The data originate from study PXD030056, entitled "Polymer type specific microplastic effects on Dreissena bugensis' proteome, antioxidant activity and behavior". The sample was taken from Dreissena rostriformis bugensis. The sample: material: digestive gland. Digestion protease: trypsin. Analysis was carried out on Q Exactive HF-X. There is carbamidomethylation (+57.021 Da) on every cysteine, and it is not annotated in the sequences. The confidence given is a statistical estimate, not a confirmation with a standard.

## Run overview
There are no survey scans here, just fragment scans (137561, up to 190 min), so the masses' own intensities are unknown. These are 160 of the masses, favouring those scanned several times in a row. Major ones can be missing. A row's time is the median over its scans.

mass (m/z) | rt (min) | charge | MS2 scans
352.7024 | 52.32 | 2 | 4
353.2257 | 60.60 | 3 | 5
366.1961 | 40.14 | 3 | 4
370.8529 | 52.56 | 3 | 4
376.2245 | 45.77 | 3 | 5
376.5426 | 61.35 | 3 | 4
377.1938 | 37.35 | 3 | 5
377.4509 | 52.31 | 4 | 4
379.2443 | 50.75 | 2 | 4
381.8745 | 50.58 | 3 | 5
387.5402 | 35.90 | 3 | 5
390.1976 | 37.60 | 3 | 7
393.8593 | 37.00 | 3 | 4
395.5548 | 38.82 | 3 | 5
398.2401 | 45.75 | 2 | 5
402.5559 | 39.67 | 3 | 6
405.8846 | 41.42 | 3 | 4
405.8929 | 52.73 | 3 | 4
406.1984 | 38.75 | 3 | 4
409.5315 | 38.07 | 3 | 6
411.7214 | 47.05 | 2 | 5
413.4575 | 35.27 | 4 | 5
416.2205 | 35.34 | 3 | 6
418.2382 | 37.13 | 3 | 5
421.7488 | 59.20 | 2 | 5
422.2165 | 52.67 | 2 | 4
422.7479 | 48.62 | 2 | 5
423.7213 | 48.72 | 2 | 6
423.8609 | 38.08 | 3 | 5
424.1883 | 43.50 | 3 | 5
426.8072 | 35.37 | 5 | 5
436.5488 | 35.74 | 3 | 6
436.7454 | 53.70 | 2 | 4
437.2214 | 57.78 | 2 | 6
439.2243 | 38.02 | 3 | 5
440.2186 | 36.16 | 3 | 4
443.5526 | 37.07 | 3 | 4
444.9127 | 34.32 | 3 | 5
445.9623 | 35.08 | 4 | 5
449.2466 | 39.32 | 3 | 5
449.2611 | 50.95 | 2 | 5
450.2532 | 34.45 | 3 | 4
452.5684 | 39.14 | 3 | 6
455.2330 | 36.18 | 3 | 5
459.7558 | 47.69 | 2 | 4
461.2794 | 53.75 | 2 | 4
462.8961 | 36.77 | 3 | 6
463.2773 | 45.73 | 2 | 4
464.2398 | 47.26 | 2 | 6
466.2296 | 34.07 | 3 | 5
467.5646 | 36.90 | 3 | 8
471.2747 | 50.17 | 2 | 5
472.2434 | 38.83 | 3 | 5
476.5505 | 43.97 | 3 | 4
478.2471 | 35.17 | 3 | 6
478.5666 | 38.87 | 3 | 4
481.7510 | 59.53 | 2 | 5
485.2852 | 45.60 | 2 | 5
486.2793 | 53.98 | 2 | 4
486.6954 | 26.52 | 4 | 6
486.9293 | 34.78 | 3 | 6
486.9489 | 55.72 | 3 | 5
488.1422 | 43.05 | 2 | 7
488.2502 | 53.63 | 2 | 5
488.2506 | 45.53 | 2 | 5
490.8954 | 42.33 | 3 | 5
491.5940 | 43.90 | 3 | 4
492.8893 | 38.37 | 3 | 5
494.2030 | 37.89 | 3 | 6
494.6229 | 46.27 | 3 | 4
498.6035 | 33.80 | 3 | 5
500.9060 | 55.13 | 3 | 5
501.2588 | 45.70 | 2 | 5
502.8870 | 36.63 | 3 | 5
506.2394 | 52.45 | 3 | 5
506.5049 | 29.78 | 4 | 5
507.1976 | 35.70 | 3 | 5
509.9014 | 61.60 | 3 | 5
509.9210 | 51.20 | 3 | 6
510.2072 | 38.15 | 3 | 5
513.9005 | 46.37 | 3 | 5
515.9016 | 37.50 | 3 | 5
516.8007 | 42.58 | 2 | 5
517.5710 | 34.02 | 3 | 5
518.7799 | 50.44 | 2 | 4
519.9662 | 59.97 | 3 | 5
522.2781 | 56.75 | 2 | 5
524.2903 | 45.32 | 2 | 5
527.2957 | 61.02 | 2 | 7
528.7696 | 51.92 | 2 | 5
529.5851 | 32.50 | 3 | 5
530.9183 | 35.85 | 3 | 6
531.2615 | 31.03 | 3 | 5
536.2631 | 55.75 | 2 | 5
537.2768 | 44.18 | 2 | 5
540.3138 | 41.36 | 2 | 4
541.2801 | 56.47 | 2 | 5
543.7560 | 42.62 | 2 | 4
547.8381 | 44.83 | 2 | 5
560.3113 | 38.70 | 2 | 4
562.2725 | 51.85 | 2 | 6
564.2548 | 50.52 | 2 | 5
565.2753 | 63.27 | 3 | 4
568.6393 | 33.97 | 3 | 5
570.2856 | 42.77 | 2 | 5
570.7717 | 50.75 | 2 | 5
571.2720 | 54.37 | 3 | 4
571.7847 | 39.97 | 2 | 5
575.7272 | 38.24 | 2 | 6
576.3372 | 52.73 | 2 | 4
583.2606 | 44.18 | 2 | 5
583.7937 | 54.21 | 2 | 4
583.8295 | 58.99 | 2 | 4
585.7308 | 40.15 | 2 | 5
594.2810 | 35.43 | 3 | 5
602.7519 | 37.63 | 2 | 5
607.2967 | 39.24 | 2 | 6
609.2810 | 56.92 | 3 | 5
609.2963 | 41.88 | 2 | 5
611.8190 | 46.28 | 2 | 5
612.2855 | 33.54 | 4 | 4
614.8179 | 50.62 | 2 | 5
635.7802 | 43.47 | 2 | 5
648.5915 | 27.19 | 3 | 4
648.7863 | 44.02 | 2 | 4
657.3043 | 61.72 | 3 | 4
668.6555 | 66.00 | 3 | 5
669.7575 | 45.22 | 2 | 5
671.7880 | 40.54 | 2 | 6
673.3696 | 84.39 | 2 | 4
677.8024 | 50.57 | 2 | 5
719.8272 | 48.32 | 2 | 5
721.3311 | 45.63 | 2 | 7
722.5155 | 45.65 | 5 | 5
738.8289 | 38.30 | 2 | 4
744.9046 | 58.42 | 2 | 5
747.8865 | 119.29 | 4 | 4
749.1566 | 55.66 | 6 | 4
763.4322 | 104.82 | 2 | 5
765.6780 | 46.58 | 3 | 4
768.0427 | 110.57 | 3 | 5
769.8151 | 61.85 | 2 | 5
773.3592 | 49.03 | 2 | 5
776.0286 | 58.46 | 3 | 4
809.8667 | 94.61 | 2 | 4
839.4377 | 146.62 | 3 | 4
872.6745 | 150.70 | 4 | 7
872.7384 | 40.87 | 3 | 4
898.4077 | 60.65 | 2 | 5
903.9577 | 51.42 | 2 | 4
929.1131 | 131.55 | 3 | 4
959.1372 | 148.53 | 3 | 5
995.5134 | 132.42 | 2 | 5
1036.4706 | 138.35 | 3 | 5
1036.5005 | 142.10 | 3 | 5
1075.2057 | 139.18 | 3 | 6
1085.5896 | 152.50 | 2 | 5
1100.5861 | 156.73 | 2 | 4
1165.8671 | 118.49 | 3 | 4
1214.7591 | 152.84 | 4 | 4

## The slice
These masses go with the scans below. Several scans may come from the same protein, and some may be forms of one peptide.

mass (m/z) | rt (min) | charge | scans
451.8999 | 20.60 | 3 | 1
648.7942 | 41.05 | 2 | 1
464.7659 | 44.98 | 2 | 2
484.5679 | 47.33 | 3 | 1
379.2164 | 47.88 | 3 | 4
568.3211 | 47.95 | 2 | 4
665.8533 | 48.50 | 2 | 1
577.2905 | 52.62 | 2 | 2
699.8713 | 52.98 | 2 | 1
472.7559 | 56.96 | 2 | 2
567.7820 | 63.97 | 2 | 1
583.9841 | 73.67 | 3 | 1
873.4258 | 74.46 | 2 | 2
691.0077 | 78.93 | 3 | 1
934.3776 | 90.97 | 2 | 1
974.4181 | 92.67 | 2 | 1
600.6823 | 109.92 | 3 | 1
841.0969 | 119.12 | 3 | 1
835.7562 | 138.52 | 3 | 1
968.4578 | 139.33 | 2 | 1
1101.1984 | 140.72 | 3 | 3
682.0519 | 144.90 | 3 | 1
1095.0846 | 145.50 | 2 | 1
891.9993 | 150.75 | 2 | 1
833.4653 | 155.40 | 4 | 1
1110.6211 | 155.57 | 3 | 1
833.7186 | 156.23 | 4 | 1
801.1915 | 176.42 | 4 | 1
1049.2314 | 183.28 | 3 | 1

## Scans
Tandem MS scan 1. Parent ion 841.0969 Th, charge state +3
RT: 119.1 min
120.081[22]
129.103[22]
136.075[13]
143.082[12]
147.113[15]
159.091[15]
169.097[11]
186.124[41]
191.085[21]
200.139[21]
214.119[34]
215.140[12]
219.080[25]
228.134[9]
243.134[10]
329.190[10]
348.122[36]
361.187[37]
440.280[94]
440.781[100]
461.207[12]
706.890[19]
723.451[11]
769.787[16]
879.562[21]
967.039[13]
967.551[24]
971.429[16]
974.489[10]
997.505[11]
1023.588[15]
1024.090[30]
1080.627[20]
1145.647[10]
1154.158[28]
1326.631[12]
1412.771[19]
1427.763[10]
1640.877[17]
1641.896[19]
Peptide matches: {"SMEILEGM(+15.99)TTPLDLNDRESLLK": "90%"}
Source protein: T-complex protein 1 subunit delta (DPMN_101754, A0A9D4LKH8, Dreissena polymorpha)
Labelled peaks: y1-H2O = 129.103; y1 = 147.113; a2 = 191.085; b2 = 219.080; b3 = 348.122; b4 = 461.207; y12^2 = 706.890; y17^2 = 974.489; y12 = 1412.771

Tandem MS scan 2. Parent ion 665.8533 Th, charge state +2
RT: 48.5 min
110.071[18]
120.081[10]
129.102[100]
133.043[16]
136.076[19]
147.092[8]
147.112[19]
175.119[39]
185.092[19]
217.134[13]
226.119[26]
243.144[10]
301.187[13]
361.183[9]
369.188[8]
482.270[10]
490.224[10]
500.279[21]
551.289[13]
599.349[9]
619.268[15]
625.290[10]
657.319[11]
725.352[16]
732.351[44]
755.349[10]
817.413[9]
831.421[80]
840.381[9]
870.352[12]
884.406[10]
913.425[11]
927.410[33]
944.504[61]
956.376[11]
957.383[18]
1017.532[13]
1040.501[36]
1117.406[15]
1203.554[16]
Peptide matches: {"GSNKLVLEEADR": "99%"}
Source protein: T-complex protein 1 subunit delta (DPMN_101754, A0A9D4LKH8, Dreissena polymorpha)
Labelled peaks: y1 = 175.119; y3 = 361.183; b4-H2O = 369.188; b5-H2O = 482.270; y4 = 490.224; b5 = 500.279; b6 = 599.349; y5 = 619.268; y6 = 732.351; y7 = 831.421; y8 = 944.504

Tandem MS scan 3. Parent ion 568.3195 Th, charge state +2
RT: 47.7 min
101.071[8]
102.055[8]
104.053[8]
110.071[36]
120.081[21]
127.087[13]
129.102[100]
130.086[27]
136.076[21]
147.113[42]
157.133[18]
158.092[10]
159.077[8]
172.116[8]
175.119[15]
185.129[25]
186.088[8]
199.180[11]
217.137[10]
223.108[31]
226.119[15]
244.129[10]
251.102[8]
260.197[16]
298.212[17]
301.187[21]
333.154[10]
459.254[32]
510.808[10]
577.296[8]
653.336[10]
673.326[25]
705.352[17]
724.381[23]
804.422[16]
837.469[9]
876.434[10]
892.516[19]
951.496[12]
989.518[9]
Peptide matches: {"DKDKEFLLK": "99%"}
Source protein: NADPH--cytochrome P450 reductase (DPMN_010013, A0A9D4MY10, Dreissena polymorpha)
Labelled peaks: imm(E) = 102.055; imm(F) = 120.081; y1-H2O = 129.102; y1-NH3 = 130.086; y1 = 147.113; b2-H2O = 226.119; b2 = 244.129; y2 = 260.197; y8^2 = 510.808; y7 = 892.516

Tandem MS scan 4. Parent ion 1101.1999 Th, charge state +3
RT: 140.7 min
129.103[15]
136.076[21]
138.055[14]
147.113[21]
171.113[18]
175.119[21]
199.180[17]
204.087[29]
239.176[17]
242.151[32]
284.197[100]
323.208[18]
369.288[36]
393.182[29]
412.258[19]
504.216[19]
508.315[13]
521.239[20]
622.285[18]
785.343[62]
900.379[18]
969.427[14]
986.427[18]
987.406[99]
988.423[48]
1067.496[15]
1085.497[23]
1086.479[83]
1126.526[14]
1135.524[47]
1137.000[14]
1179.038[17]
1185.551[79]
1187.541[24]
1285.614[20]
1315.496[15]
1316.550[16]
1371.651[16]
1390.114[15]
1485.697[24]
Peptide matches: {"IGLIQFCISPPKTDMDNSVVVSDYTQMDK": "99%"}
Source protein: T-complex protein 1 subunit delta (DPMN_101754, A0A9D4LKH8, Dreissena polymorpha)
Labelled peaks: y1-H2O = 129.103; imm(Y) = 136.076; y1 = 147.113; b2 = 171.113; int. IQ = 242.151; b3 = 284.197; int. PPK = 323.208; y3 = 393.182; int. GLIQ = 412.258; y4-NH3 = 504.216; b5-NH3 = 508.315; y4 = 521.239; y5 = 622.285; y6 = 785.343; y7 = 900.379; y8 = 987.406; y9 = 1086.479; y20-H2O^2 = 1126.526; y20^2 = 1135.524; y21^2 = 1179.038; y10 = 1185.551; y12 = 1371.651; y13 = 1485.697

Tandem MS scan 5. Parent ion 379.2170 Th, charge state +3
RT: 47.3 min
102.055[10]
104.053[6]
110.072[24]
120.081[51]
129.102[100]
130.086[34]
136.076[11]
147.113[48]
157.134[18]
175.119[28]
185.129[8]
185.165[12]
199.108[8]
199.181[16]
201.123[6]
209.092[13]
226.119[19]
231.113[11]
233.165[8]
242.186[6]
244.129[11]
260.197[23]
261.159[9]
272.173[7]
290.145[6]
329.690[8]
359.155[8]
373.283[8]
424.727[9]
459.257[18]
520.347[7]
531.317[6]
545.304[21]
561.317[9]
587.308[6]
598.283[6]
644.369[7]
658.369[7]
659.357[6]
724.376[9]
The same neutral mass as scan 3, at another charge and at about the same time. The peaks in common include that scan's b2, y1 and y2.
Peptide matches: {"DKDKEFLLK": "99%"}
Source protein: NADPH--cytochrome P450 reductase (DPMN_010013, A0A9D4MY10, Dreissena polymorpha)
Labelled peaks: imm(E) = 102.055; imm(F) = 120.081; y1-H2O = 129.102; y1-NH3 = 130.086; y1 = 147.113; b2-H2O = 226.119; y2-H2O = 242.186; b2 = 244.129; y2 = 260.197; b3 = 359.155; y3 = 373.283; y4 = 520.347; b5-H2O = 598.283

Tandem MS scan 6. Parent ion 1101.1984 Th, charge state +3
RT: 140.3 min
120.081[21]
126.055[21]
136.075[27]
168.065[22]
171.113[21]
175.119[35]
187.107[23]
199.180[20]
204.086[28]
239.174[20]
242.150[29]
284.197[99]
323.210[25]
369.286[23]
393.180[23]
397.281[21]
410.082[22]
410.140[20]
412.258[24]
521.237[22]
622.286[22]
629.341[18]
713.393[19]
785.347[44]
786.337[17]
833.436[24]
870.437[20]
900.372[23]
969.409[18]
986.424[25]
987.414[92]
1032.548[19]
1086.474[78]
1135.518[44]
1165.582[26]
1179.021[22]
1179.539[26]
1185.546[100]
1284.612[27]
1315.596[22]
The same precursor as scan 4 and at about the same time. The peaks in common include scan 4's y5, y6, y7, y8, y9, y10, y20^2 and y21^2.
Peptide matches: {"IGLIQFCISPPKTDMDNSVVVSDYTQMDK": "99%"}
Source protein: T-complex protein 1 subunit delta (DPMN_101754, A0A9D4LKH8, Dreissena polymorpha)
Labelled peaks: imm(F) = 120.081; imm(Y) = 136.075; b2 = 171.113; int. SV = 187.107; int. IQ = 242.150; b3 = 284.197; int. PPK = 323.210; a4 = 369.286; y3 = 393.180; b4 = 397.281; int. GLIQ = 412.258; y4 = 521.237; y5 = 622.286; y6 = 785.347; y7 = 900.372; y8 = 987.414; b9 = 1032.548; y9 = 1086.474; y20^2 = 1135.518; y21^2 = 1179.021; y10 = 1185.546; y11 = 1284.612; y23^2 = 1315.596

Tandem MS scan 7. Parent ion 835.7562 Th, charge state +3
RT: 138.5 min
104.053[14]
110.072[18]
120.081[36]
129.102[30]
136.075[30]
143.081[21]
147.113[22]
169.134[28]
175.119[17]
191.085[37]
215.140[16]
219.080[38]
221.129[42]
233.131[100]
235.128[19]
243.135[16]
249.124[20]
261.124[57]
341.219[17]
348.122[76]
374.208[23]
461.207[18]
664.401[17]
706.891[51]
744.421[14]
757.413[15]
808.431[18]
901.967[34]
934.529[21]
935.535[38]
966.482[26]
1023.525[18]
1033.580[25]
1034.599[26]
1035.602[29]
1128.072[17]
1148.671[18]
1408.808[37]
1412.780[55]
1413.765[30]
Against scan 1, the neutral mass is about 16.02 Da lighter. Shared peaks include scan 1's b2, b3, b4, y1, y12 and y12^2. Shifted by that mass, divided by the ion's charge: that scan's y17^2 to 966.482.
Peptide matches: {"SMEILEGMTTPLDLNDRESLLK": "90%"}
Source protein: T-complex protein 1 subunit delta (DPMN_101754, A0A9D4LKH8, Dreissena polymorpha)
Labelled peaks: imm(M) = 104.053; y1-H2O = 129.102; y1 = 147.113; a2 = 191.085; b2 = 219.080; b3 = 348.122; b4 = 461.207; y12^2 = 706.891; y13^2 = 757.413; y16^2 = 901.967; y17^2 = 966.482; y12 = 1412.780

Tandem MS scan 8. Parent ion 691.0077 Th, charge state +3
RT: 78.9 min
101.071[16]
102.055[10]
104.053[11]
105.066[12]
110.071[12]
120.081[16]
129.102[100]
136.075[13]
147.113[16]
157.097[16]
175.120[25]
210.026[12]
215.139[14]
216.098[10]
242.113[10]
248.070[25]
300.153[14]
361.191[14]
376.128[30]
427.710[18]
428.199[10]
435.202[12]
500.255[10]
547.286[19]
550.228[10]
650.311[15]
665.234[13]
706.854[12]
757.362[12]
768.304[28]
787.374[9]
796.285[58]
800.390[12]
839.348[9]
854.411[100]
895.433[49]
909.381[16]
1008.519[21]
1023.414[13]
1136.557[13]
Peptide matches: no peptide assigned

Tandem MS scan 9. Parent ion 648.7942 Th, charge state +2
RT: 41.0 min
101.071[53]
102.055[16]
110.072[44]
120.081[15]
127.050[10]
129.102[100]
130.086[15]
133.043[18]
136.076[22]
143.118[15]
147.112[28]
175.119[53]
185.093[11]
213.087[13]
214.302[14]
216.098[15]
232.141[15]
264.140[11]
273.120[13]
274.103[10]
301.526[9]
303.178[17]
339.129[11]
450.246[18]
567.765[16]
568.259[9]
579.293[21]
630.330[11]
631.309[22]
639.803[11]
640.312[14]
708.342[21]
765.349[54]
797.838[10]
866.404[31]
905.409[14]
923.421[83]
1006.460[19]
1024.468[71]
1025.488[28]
Peptide matches: {"GSQTGTGEEFAGR": "99%"}
Source protein: NADPH--cytochrome P450 reductase (DPMN_010013, A0A9D4MY10, Dreissena polymorpha)
Labelled peaks: imm(Q) = 101.071; imm(E) = 102.055; imm(F) = 120.081; b2-H2O = 127.050; y1 = 175.119; int. SQ = 216.098; y2 = 232.141; b3 = 273.120; y3 = 303.178; y4 = 450.246; y11-H2O^2 = 567.765; y11-NH3^2 = 568.259; y5 = 579.293; y6 = 708.342; y7 = 765.349; y8 = 866.404; y9-H2O = 905.409; y9 = 923.421; y10-H2O = 1006.460; y10 = 1024.468

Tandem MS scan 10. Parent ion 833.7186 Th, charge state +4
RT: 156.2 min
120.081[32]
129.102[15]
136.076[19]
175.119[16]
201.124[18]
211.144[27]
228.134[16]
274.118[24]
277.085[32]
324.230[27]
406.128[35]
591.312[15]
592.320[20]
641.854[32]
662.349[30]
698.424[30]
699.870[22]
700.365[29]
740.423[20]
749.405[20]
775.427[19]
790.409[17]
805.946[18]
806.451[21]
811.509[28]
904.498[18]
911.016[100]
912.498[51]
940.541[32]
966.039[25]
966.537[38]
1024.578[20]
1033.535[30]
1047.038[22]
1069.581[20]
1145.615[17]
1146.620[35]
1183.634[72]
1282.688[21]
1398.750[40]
Peptide matches: {"KGAITNILEENVVQPLLVSQSAIHLASETVR selected as M+2": "99%"}
Source protein: T-complex protein 1 subunit delta (DPMN_101754, A0A9D4LKH8, Dreissena polymorpha)
Labelled peaks: b3-H2O^2 = 120.081; y1 = 175.119; int. TV = 201.124; int. PL = 211.144; int. NI = 228.134; int. PLL = 324.230; y5 = 591.312; b11^2 = 592.320; b12^2 = 641.854; y6 = 662.349; b7 = 698.424; y13^2 = 699.870; y13^2+i = 700.365; y14^2 = 749.405; y7 = 775.427; y15^2 = 805.946; y15^2+i = 806.451; b8 = 811.509; y17^2 = 911.016; y8 = 912.498; b9 = 940.541; y18-H2O^2 = 966.039; y18-NH3^2 = 966.537; y19^2 = 1024.578; b10 = 1069.581; b11 = 1183.634; b12 = 1282.688; y13 = 1398.750

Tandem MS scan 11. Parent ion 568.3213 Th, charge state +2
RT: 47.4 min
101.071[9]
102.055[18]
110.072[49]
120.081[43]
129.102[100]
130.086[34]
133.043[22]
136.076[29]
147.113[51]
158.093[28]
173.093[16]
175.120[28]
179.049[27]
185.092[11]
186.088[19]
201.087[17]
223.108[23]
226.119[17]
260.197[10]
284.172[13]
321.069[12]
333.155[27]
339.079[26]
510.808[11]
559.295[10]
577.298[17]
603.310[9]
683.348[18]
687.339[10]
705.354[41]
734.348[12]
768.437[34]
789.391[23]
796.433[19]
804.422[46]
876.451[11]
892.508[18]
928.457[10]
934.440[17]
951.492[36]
Same precursor as scan 3 and at about the same time. Recurring here: scan 3's y1, y2, y7 and y8^2.
Peptide matches: {"DKDKEFLLK": "98%"}
Source protein: NADPH--cytochrome P450 reductase (DPMN_010013, A0A9D4MY10, Dreissena polymorpha)
Labelled peaks: imm(E) = 102.055; imm(F) = 120.081; y1-H2O = 129.102; y1-NH3 = 130.086; y1 = 147.113; b2-H2O = 226.119; y2 = 260.197; y8^2 = 510.808; b7 = 876.451; y7 = 892.508

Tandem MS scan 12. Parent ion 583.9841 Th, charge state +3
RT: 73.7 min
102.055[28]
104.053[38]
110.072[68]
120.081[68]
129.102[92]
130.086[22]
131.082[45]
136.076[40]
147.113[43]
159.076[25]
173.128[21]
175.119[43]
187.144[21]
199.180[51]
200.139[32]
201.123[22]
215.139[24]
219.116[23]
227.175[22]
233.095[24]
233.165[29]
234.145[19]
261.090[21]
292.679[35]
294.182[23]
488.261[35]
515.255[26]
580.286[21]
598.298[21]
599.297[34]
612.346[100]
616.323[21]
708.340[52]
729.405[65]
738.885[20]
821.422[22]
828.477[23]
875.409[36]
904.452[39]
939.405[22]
Peptide matches: {"SAGNHLQLTVLQGHFK": "99%"}
Source protein: PDZ domain-containing protein (DPMN_018328, A0A9D4NEX3, Dreissena polymorpha)
Labelled peaks: imm(H) = 110.072; imm(F) = 120.081; y1-H2O = 129.102; y1-NH3 = 130.086; a2 = 131.082; y1 = 147.113; b2 = 159.076; int. TV-CO = 173.128; int. LT-CO = 187.144; int. TV = 201.123; int. LT = 215.139; y2 = 294.182; y4 = 488.261; b6 = 580.286; y5-NH3 = 599.297; y5 = 616.323; b7 = 708.340; y6 = 729.405; b8 = 821.422; y7 = 828.477; b9-H2O = 904.452

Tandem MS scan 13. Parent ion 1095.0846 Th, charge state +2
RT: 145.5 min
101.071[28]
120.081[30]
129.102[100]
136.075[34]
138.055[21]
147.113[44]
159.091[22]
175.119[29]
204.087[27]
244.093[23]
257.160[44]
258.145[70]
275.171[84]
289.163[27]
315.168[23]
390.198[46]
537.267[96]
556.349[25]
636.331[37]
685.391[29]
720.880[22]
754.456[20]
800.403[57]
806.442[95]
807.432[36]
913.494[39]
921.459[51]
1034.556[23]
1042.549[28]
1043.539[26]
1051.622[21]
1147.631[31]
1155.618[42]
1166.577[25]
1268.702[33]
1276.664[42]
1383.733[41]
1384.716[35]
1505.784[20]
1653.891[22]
Peptide matches: {"KLGGTVEDIELIDGLVFDQK": "99%"}
Source protein: T-complex protein 1 subunit delta (DPMN_101754, A0A9D4LKH8, Dreissena polymorpha)
Labelled peaks: imm(Q) = 101.071; imm(F) = 120.081; y1-H2O = 129.102; y1 = 147.113; int. DQ = 244.093; y2-H2O = 257.160; y2-NH3 = 258.145; y2 = 275.171; int. GGTV = 315.168; y3 = 390.198; y4 = 537.267; b6 = 556.349; y5 = 636.331; b7 = 685.391; b14^2 = 720.880; b8 = 800.403; y7 = 806.442; b9 = 913.494; y8 = 921.459; y9 = 1034.556; b10 = 1042.549; y10 = 1147.631; b11 = 1155.618; b12 = 1268.702; y11 = 1276.664; b13 = 1383.733

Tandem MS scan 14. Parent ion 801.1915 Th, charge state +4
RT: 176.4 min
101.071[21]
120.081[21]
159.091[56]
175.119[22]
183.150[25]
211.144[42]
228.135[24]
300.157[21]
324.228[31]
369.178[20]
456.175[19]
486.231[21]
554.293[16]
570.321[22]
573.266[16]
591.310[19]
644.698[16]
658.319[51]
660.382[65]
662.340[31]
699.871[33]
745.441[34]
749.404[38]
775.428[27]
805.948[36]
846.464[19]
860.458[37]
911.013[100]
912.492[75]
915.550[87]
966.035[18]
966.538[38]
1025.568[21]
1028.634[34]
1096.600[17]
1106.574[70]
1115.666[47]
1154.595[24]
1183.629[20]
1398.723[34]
Peptide matches: {"GAITNILEENVVQPLLVSQSAIHLASETVR": "90%"}
Source protein: T-complex protein 1 subunit delta (DPMN_101754, A0A9D4LKH8, Dreissena polymorpha)
Labelled peaks: a2 = 101.071; y1 = 175.119; int. PL-CO = 183.150; int. PL = 211.144; int. NI = 228.135; int. PLL = 324.228; b6 = 570.321; y5 = 591.310; y6 = 662.340; y13^2 = 699.871; y14^2 = 749.404; y7 = 775.428; y15^2 = 805.948; y17^2 = 911.013; y8 = 912.492; y18-H2O^2 = 966.035; y18-NH3^2 = 966.538; y9 = 1025.568; y10 = 1096.600; b11 = 1154.595; y11 = 1183.629; y13 = 1398.723

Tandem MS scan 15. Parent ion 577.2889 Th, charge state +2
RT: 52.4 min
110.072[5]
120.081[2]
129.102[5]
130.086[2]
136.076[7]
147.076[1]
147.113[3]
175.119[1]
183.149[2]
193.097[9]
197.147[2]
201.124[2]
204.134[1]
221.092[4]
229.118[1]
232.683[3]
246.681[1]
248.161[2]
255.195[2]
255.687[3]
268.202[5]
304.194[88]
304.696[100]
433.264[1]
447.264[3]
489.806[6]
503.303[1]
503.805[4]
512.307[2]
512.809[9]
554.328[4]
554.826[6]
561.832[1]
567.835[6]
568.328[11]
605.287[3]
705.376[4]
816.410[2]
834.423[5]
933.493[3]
Peptide matches: {"GYVENETLTK": "90%"}
Source protein: NADPH--cytochrome P450 reductase (DPMN_010013, A0A9D4MY10, Dreissena polymorpha)
Labelled peaks: y1-H2O = 129.102; y1-NH3 = 130.086; imm(Y) = 136.076; y1 = 147.113; a2 = 193.097; b2 = 221.092; y2 = 248.161; y6 = 705.376; y7-H2O = 816.410; y7 = 834.423; y8 = 933.493

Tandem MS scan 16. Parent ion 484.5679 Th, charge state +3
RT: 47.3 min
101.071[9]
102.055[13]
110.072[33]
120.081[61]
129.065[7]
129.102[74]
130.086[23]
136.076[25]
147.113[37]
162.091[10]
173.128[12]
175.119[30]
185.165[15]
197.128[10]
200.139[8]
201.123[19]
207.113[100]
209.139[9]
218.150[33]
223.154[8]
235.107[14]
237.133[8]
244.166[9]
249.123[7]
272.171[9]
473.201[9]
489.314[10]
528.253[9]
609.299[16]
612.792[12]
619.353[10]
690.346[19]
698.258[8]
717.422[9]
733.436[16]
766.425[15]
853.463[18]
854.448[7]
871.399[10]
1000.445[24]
Peptide matches: {"SFENQRPPYDAK": "90%"}
Source protein: NADPH--cytochrome P450 reductase (DPMN_010013, A0A9D4MY10, Dreissena polymorpha)
Labelled peaks: imm(Q) = 101.071; imm(E) = 102.055; imm(F) = 120.081; y1-H2O = 129.102; y1-NH3 = 130.086; imm(Y) = 136.076; y1 = 147.113; y2-H2O = 200.139; y2-NH3 = 201.123; a2 = 207.113; y2 = 218.150; b2 = 235.107; int. PPYD = 473.201; int. ENQR = 528.253; y10^2 = 609.299; y6 = 690.346

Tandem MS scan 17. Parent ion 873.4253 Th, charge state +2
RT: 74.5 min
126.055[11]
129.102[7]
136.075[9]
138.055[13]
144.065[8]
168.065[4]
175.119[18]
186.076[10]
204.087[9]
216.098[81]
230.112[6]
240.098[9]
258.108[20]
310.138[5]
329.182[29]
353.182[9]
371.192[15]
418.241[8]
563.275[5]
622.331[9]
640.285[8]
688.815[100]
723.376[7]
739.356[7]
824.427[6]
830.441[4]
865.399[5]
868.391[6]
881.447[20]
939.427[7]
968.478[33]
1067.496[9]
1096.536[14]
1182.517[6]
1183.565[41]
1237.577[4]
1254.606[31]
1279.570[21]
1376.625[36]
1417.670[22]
Peptide matches: not identified

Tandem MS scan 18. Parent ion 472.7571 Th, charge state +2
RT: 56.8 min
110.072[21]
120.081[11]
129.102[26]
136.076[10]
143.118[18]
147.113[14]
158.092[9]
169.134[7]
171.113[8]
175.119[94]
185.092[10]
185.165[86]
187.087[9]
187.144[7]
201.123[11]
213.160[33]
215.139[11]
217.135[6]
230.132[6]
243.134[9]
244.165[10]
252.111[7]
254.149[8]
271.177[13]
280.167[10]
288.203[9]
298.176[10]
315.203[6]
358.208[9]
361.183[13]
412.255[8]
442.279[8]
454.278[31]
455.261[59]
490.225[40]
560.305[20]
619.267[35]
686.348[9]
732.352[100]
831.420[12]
Compared with scan 2, the neutral mass is about 386.19 Da lighter. Shared peaks include scan 2's y1, y3, y4, y5, y6 and y7. Shifted by that mass: that scan's b6 to 213.160 (b2 here).
Peptide matches: {"LVLEEADR": "99%"}
Source protein: T-complex protein 1 subunit delta (DPMN_101754, A0A9D4LKH8, Dreissena polymorpha)
Labelled peaks: y1-NH3 = 158.092; y1 = 175.119; a2 = 185.165; b2 = 213.160; int. LE-CO = 215.139; int. LE = 243.134; y3 = 361.183; y4 = 490.225; y5 = 619.267; y6 = 732.352; y7 = 831.420

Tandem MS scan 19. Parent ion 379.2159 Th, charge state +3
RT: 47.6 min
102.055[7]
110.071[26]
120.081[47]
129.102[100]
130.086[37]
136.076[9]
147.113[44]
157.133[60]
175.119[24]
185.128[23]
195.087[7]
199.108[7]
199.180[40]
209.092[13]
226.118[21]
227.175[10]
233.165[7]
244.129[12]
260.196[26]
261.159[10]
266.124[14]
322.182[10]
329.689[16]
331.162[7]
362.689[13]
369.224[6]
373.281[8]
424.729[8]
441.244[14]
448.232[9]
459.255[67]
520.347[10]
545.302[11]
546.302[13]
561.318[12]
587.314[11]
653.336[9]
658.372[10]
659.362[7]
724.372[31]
Same neutral mass as scan 3, in a different charge state and at about the same time. The peaks in common include scan 3's b2, y1 and y2.
Peptide matches: {"DKDKEFLLK": "99%"}
Source protein: NADPH--cytochrome P450 reductase (DPMN_010013, A0A9D4MY10, Dreissena polymorpha)
Labelled peaks: imm(E) = 102.055; imm(F) = 120.081; y1-H2O = 129.102; y1-NH3 = 130.086; y1 = 147.113; b2-H2O = 226.118; b2 = 244.129; y2 = 260.196; a3 = 331.162; y3 = 373.281; y4 = 520.347

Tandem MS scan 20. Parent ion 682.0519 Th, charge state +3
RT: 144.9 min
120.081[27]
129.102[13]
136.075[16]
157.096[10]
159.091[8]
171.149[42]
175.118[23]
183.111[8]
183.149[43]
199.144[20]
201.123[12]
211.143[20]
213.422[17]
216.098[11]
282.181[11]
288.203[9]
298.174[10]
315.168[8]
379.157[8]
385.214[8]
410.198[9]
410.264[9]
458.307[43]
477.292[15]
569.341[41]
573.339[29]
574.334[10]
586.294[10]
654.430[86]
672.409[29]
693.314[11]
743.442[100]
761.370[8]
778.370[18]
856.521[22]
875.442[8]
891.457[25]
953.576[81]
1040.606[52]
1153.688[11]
Peptide matches: {"VVSQYSNILSPIAVDAVLR": "99%"}
Source protein: T-complex protein 1 subunit delta (DPMN_101754, A0A9D4LKH8, Dreissena polymorpha)
Labelled peaks: imm(Y) = 136.075; a2 = 171.149; y1 = 175.118; int. LS-H2O = 183.111; int. PI-CO = 183.149; b2 = 199.144; int. LS = 201.123; int. PI = 211.143; int. SQ = 216.098; int. PIA = 282.181; y2 = 288.203; int. LSP = 298.174; int. VSQ = 315.168; y4 = 458.307; y9^2 = 477.292; y5 = 573.339; y6 = 672.409; y7 = 743.442; b7 = 778.370; y8 = 856.521; b8 = 891.457; y9 = 953.576; y10 = 1040.606; y11 = 1153.688

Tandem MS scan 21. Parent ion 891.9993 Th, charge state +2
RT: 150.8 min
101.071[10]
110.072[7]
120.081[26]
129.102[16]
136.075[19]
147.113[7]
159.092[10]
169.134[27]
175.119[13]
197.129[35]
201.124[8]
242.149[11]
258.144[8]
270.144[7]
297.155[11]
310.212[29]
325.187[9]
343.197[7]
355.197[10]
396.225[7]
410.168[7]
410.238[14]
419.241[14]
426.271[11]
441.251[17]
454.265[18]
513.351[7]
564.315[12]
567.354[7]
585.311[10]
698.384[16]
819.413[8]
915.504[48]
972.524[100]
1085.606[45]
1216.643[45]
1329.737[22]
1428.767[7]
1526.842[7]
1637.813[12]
Peptide matches: {"SGLPVIMIGPGTGLAPFR": "99%"}
Source protein: NADPH--cytochrome P450 reductase (DPMN_010013, A0A9D4MY10, Dreissena polymorpha)
Labelled peaks: imm(F) = 120.081; int. PV-CO = 169.134; y1 = 175.119; int. PV = 197.129; int. GLA = 242.149; b3 = 258.144; int. LPV = 310.212; int. IGPG = 325.187; int. TGLA = 343.197; b4 = 355.197; y3 = 419.241; a5 = 426.271; int. PVIM = 441.251; b5 = 454.265; b6 = 567.354; b7 = 698.384; y9 = 915.504; y10 = 972.524; y11 = 1085.606; y12 = 1216.643; y13 = 1329.737

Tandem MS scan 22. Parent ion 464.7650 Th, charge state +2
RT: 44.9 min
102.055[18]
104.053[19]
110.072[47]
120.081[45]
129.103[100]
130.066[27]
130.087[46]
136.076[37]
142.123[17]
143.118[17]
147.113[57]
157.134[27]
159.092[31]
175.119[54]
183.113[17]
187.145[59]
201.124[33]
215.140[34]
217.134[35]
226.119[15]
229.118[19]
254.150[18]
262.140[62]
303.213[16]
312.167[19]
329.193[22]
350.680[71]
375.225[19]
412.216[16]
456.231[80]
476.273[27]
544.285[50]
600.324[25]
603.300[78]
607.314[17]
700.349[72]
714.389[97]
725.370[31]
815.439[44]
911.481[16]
Peptide matches: {"ITGITNPGR": "99%"}
Source protein: T-complex protein 1 subunit delta (DPMN_101754, A0A9D4LKH8, Dreissena polymorpha)
Labelled peaks: y1 = 175.119; a2 = 187.145; b2 = 215.140; b3-H2O = 254.150; y3-NH3 = 312.167; y3 = 329.193; y5 = 544.285; y7 = 714.389; y8 = 815.439
Apparently also in the isolation window: RKWENAMTIDK (3+, m/z 464.57): y1 = 147.113; y2 = 262.140; y3 = 375.225; y4 = 476.273; b4 = 600.324; y5 = 607.314

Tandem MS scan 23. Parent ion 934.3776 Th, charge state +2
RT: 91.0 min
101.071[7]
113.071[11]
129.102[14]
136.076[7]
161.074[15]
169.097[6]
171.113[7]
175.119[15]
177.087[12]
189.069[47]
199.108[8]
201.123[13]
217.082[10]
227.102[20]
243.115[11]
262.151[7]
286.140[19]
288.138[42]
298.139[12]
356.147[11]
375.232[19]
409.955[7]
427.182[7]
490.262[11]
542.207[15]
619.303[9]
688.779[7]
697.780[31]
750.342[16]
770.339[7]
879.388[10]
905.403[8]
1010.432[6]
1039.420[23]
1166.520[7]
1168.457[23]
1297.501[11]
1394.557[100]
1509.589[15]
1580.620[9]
Peptide matches: {"GMVADPEECEMEDLSR": "99%"}
Source protein: NADPH--cytochrome P450 reductase (DPMN_010013, A0A9D4MY10, Dreissena polymorpha)
Labelled peaks: a2 = 161.074; int. VA = 171.113; y1 = 175.119; b2 = 189.069; int. PE-CO = 199.108; int. LS = 201.123; int. PE = 227.102; y2 = 262.151; int. VAD = 286.140; b3 = 288.138; int. PEE = 356.147; y3 = 375.232; y4 = 490.262; y5 = 619.303; y11-H2O^2 = 688.779; y11^2 = 697.780; y6 = 750.342; y7 = 879.388; y8 = 1039.420; y9 = 1168.457; y10 = 1297.501; y11 = 1394.557; y12 = 1509.589; y13 = 1580.620

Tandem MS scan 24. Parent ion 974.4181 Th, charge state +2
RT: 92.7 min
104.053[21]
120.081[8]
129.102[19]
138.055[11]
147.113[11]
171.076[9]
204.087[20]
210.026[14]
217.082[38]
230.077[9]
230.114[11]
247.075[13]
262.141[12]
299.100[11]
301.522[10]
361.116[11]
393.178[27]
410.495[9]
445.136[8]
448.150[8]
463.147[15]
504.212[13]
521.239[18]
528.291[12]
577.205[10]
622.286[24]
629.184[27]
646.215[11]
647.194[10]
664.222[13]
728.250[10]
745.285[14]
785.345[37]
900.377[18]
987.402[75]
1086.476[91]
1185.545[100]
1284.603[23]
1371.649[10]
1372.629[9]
Relative to scan 6, this peptide measures about 1353.75 Da lighter. Recurring here: that scan's y4, y5, y6, y7, y8, y9, y10 and y11.
Peptide matches: {"TDMDNSVVVSDYTQMDK": "99%"}
Source protein: T-complex protein 1 subunit delta (DPMN_101754, A0A9D4LKH8, Dreissena polymorpha)
Labelled peaks: imm(M) = 104.053; y1-H2O = 129.102; y1 = 147.113; b2 = 217.082; int. DN = 230.077; int. TQ = 230.114; int. DM = 247.075; y2 = 262.141; int. MDN = 361.116; y3 = 393.178; b4-H2O = 445.136; int. MDNS = 448.150; b4 = 463.147; y4-NH3 = 504.212; y4 = 521.239; y5 = 622.286; b6-H2O = 646.215; b6-NH3 = 647.194; b6 = 664.222; b7-H2O = 745.285; y6 = 785.345; y7 = 900.377; y8 = 987.402; y9 = 1086.476; y10 = 1185.545; y11 = 1284.603; y12 = 1371.649

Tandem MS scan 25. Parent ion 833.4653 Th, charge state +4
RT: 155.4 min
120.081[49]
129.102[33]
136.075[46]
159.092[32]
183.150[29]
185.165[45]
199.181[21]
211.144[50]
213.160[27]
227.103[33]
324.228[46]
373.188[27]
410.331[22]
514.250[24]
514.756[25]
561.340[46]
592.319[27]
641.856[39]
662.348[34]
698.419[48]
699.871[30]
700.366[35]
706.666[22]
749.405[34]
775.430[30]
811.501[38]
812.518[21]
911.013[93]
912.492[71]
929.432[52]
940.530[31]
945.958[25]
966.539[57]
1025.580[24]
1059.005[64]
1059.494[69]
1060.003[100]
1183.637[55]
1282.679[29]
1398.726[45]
Peptide matches: {"KGAITNILEENVVQPLLVSQSAIHLASETVR selected as M+1": "85%"}
Source protein: T-complex protein 1 subunit delta (DPMN_101754, A0A9D4LKH8, Dreissena polymorpha)
Labelled peaks: b3-H2O^2 = 120.081; int. PL-CO = 183.150; int. LV-CO = 185.165; int. PL = 211.144; int. LV = 213.160; int. PLL = 324.228; b11^2 = 592.319; b12^2 = 641.856; y6 = 662.348; b7 = 698.419; y13^2 = 699.871; y14^2 = 749.405; y7 = 775.430; b8 = 811.501; y17^2 = 911.013; y8 = 912.492; y18-NH3^2 = 966.539; y9 = 1025.580; b11 = 1183.637; y13 = 1398.726

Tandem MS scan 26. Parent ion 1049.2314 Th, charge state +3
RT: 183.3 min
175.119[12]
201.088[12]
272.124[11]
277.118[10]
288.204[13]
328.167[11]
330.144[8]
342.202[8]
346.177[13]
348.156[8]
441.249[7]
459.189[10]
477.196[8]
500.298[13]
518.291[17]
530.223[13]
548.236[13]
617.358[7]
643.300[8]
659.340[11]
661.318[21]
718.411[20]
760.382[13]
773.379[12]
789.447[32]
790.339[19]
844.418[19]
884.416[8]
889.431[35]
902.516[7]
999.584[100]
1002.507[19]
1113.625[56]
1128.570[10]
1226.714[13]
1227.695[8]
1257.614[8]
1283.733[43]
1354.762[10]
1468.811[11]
Peptide matches: {"EFAEALEVIPFTLAENAGLNPISTVTELR selected as M+1": "75%", "EFAEALEVIPFTLAEN(+0.98)AGLNPISTVTELR": "5%", "EFAEALEVIPFTLAENAGLN(+0.98)PISTVTELR": "5%"}
Source protein: T-complex protein 1 subunit delta (DPMN_101754, A0A9D4LKH8, Dreissena polymorpha)
Labelled peaks under the best match: y1 = 175.119; int. AEA = 272.124; b2 = 277.118; y2 = 288.204; int. PFT-H2O = 328.167; b3-H2O = 330.144; int. LEV = 342.202; int. PFT = 346.177; b3 = 348.156; b4-H2O = 459.189; b4 = 477.196; y4 = 518.291; b5-H2O = 530.223; b5 = 548.236; y5 = 617.358; b6-H2O = 643.300; int. PFTLAE = 659.340; b6 = 661.318; y6 = 718.411; b8 = 889.431; b9 = 1002.507

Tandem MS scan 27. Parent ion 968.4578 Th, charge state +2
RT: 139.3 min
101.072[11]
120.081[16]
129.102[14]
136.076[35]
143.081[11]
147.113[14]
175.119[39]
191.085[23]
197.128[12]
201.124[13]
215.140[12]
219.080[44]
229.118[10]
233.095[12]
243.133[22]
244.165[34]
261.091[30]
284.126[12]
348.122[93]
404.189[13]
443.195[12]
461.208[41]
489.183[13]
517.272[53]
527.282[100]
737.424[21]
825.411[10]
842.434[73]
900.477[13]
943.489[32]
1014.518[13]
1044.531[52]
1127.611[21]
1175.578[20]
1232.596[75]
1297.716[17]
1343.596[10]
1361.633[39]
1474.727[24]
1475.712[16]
Peptide matches: {"SMEILEGMTTPLDLNDR selected as M+1": "90%"}
Source protein: T-complex protein 1 subunit delta (DPMN_101754, A0A9D4LKH8, Dreissena polymorpha)
Labelled peaks: y1 = 175.119; a2 = 191.085; int. LD-CO = 201.124; int. EI-CO = 215.140; b2 = 219.080; int. LD = 229.118; int. MT = 233.095; int. EI = 243.133; int. ME = 261.091; b3 = 348.122; y3 = 404.189; b4-H2O = 443.195; b4 = 461.208; y4 = 517.272; y7-NH3 = 825.411; y7 = 842.434; y8 = 943.489; y9 = 1044.531; y10 = 1175.578; y11 = 1232.596; y12 = 1361.633; y13 = 1474.727

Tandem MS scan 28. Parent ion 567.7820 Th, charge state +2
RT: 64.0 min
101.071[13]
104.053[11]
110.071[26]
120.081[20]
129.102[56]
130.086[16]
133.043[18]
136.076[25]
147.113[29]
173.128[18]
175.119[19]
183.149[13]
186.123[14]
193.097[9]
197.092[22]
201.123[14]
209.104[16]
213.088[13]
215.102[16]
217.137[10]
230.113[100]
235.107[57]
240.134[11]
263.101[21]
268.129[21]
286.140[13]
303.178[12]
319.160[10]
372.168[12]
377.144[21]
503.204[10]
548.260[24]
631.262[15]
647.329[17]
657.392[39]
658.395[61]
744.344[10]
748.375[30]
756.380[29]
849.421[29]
Peptide matches: {"(+42.01)-ATATTVNMQR": "99%"}
Source protein: PDZ domain-containing protein (DPMN_018328, A0A9D4NEX3, Dreissena polymorpha)
Labelled peaks: imm(Q) = 101.071; imm(M) = 104.053; y1 = 175.119; b2-H2O = 197.092; b2 = 215.102; b3-H2O = 268.129; b3 = 286.140; y2 = 303.178; y4 = 548.260; y5 = 647.329; y6 = 748.375; y7 = 849.421

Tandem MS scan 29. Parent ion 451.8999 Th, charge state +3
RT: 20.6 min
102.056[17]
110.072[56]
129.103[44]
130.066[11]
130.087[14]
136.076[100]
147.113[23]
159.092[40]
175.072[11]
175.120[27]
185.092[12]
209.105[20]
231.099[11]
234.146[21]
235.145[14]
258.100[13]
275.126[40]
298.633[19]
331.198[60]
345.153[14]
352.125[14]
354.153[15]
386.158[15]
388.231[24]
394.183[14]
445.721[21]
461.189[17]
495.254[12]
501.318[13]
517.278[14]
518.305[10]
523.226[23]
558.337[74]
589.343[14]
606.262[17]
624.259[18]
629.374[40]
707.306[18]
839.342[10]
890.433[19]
Peptide matches: {"HAQGETTAGINVR": "99%"}
Source protein: T-complex protein 1 subunit delta (DPMN_101754, A0A9D4LKH8, Dreissena polymorpha)
Labelled peaks: imm(E) = 102.056; imm(H) = 110.072; y1 = 175.120; b2 = 209.105; y3 = 388.231; b4 = 394.183; y4 = 501.318; b5 = 523.226; y5 = 558.337; b6-H2O = 606.262; y6 = 629.374; b7-H2O = 707.306
Apparently also in the isolation window: HHEGYTNWPSK (3+, m/z 452.54): y1 = 147.113; y2 = 234.146; b2 = 275.126; y3 = 331.198; b4 = 461.189; y4 = 517.278; b5 = 624.259; b7 = 839.342

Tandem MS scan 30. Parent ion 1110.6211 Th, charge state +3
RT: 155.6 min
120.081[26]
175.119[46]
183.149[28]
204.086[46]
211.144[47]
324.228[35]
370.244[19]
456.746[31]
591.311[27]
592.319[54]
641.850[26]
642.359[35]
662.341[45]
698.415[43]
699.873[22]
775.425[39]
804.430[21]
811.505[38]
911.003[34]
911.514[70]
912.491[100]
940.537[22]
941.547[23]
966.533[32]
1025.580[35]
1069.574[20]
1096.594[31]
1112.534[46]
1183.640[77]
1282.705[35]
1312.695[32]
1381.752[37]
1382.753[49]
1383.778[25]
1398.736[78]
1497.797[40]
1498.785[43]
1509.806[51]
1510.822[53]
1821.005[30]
Compared with scan 14, this peptide measures about 128.10 Da heavier. Shared peaks include that scan's y6, y7, y8, y9, y10, y13, y13^2 and y17^2. Moved by the same mass: scan 14's b6 to 698.415 (b7 here), b11 to 1282.705 (b12 here).
Peptide matches: {"KGAITNILEENVVQPLLVSQSAIHLASETVR": "99%"}
Source protein: T-complex protein 1 subunit delta (DPMN_101754, A0A9D4LKH8, Dreissena polymorpha)
Labelled peaks: b3-H2O^2 = 120.081; y1 = 175.119; int. PL-CO = 183.149; int. PL = 211.144; int. PLL = 324.228; b4 = 370.244; y8^2 = 456.746; y5 = 591.311; b11^2 = 592.319; b12^2 = 641.850; y6 = 662.341; b7 = 698.415; y13^2 = 699.873; y7 = 775.425; b8 = 811.505; y17^2 = 911.003; y8 = 912.491; b9 = 940.537; b9+i = 941.547; y18-NH3^2 = 966.533; y9 = 1025.580; b10 = 1069.574; y10 = 1096.594; b11 = 1183.640; b12 = 1282.705; b13 = 1381.752; b13+i = 1382.753; y13 = 1398.736; y14 = 1497.797; b14 = 1509.806; b14+i = 1510.822; y17 = 1821.005

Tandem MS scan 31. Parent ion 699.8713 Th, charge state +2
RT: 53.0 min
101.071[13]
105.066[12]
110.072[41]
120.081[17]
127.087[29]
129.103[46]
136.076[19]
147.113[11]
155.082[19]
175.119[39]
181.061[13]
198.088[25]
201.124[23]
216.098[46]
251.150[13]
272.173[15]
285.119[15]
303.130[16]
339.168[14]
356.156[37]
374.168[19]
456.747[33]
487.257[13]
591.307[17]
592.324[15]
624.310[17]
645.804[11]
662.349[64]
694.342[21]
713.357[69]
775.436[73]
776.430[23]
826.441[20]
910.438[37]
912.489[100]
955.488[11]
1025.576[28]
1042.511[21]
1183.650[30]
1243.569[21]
Compared with scan 14, this peptide measures about 1803.01 Da lighter. The peaks in common include scan 14's y1, y5, y6, y7, y8, y9 and y11.
Peptide matches: {"SQSAIHLASETVR": "99%"}
Source protein: T-complex protein 1 subunit delta (DPMN_101754, A0A9D4LKH8, Dreissena polymorpha)
Labelled peaks: imm(Q) = 101.071; imm(H) = 110.072; y1 = 175.119; b2-H2O = 198.088; int. TV = 201.124; b2 = 216.098; int. IH = 251.150; b3-H2O = 285.119; b3 = 303.130; b4-H2O = 356.156; b4 = 374.168; y8^2 = 456.747; b5 = 487.257; y5 = 591.307; y11^2 = 592.324; b6 = 624.310; y6 = 662.349; y7 = 775.436; y8 = 912.489; y9 = 1025.576; y11 = 1183.650

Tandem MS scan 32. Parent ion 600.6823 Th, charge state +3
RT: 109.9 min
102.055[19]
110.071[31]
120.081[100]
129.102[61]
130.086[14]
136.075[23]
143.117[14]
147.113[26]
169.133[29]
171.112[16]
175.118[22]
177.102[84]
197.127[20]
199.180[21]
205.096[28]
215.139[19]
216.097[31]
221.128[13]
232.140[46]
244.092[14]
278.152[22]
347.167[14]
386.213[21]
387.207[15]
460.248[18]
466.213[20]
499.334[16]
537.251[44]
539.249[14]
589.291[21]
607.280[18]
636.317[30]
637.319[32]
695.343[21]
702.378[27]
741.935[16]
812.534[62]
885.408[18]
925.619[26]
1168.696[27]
Peptide matches: {"GFITNVNEISLIRPVK": "90%"}
Source protein: Methyltransferase domain-containing protein (DPMN_070114, A0A9D3Z0E0, Dreissena polymorpha)
Labelled peaks: imm(E) = 102.055; imm(F) = 120.081; y1-H2O = 129.102; y1-NH3 = 130.086; y1 = 147.113; a2 = 177.102; b2 = 205.096; y4 = 499.334; y13^2 = 741.935; y7 = 812.534; y8 = 925.619; y10 = 1168.696

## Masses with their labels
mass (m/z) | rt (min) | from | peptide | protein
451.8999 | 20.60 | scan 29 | HAQGETTAGINVR | T-complex protein 1 subunit delta (A0A9D4LKH8)
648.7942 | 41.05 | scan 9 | GSQTGTGEEFAGR | NADPH--cytochrome P450 reductase (A0A9D4MY10)
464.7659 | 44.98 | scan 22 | ITGITNPGR | T-complex protein 1 subunit delta (A0A9D4LKH8)
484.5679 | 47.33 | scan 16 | SFENQRPPYDAK | NADPH--cytochrome P450 reductase (A0A9D4MY10)
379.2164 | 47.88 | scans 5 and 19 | DKDKEFLLK | NADPH--cytochrome P450 reductase (A0A9D4MY10)
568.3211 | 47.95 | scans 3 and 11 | DKDKEFLLK | NADPH--cytochrome P450 reductase (A0A9D4MY10)
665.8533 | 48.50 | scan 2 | GSNKLVLEEADR | T-complex protein 1 subunit delta (A0A9D4LKH8)
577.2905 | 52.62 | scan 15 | GYVENETLTK | NADPH--cytochrome P450 reductase (A0A9D4MY10)
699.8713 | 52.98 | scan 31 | SQSAIHLASETVR | T-complex protein 1 subunit delta (A0A9D4LKH8)
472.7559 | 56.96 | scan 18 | LVLEEADR | T-complex protein 1 subunit delta (A0A9D4LKH8)
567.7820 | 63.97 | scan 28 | (+42.01)-ATATTVNMQR | PDZ domain-containing protein (A0A9D4NEX3)
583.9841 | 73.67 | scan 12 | SAGNHLQLTVLQGHFK | PDZ domain-containing protein (A0A9D4NEX3)
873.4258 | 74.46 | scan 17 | not assigned | -
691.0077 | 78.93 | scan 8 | not assigned | -
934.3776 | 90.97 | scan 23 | GMVADPEECEMEDLSR | NADPH--cytochrome P450 reductase (A0A9D4MY10)
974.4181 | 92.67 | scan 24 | TDMDNSVVVSDYTQMDK | T-complex protein 1 subunit delta (A0A9D4LKH8)
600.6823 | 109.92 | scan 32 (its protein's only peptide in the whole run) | GFITNVNEISLIRPVK | Methyltransferase domain-containing protein (A0A9D3Z0E0) (rests on one peptide)
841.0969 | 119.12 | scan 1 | SMEILEGM(+15.99)TTPLDLNDRESLLK | T-complex protein 1 subunit delta (A0A9D4LKH8)
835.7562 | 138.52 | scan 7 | SMEILEGMTTPLDLNDRESLLK | T-complex protein 1 subunit delta (A0A9D4LKH8)
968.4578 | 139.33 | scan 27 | SMEILEGMTTPLDLNDR selected as M+1 | T-complex protein 1 subunit delta (A0A9D4LKH8)
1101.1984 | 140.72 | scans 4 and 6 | IGLIQFCISPPKTDMDNSVVVSDYTQMDK | T-complex protein 1 subunit delta (A0A9D4LKH8)
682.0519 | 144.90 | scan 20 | VVSQYSNILSPIAVDAVLR | T-complex protein 1 subunit delta (A0A9D4LKH8)
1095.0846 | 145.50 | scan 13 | KLGGTVEDIELIDGLVFDQK | T-complex protein 1 subunit delta (A0A9D4LKH8)
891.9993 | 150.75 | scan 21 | SGLPVIMIGPGTGLAPFR | NADPH--cytochrome P450 reductase (A0A9D4MY10)
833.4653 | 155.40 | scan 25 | KGAITNILEENVVQPLLVSQSAIHLASETVR selected as M+1 | T-complex protein 1 subunit delta (A0A9D4LKH8)
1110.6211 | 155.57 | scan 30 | KGAITNILEENVVQPLLVSQSAIHLASETVR | T-complex protein 1 subunit delta (A0A9D4LKH8)
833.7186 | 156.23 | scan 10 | KGAITNILEENVVQPLLVSQSAIHLASETVR selected as M+2 | T-complex protein 1 subunit delta (A0A9D4LKH8)
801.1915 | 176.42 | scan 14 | GAITNILEENVVQPLLVSQSAIHLASETVR | T-complex protein 1 subunit delta (A0A9D4LKH8)
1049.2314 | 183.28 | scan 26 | EFAEALEVIPFTLAENAGLNPISTVTELR selected as M+1 (uncertain) | T-complex protein 1 subunit delta (A0A9D4LKH8)

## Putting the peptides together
- Scans 1, 2, 4, 6, 7, 10, 13, 14, 18, 20, 22, 24, 25, 26, 27, 29, 30 and 31: 14 peptides of T-complex protein 1 subunit delta (DPMN_101754, A0A9D4LKH8, Dreissena polymorpha). These scans cover residues 240-261, 271-289, 309-328, 343-371, 472-480, 488-499, 549-577 and 580-623 of its 635 residues.
- Scans 3, 5, 9, 11, 15, 16, 19, 21 and 23: 6 peptides of NADPH--cytochrome P450 reductase (DPMN_010013, A0A9D4MY10, Dreissena polymorpha). These scans cover residues 84-96, 108-123, 267-278, 394-402, 520-537 and 577-586 of its 673 residues.
- Scans 12 and 28: 2 peptides of PDZ domain-containing protein (DPMN_018328, A0A9D4NEX3, Dreissena polymorpha). These scans cover residues 2-11 and 75-90 of its 111 residues.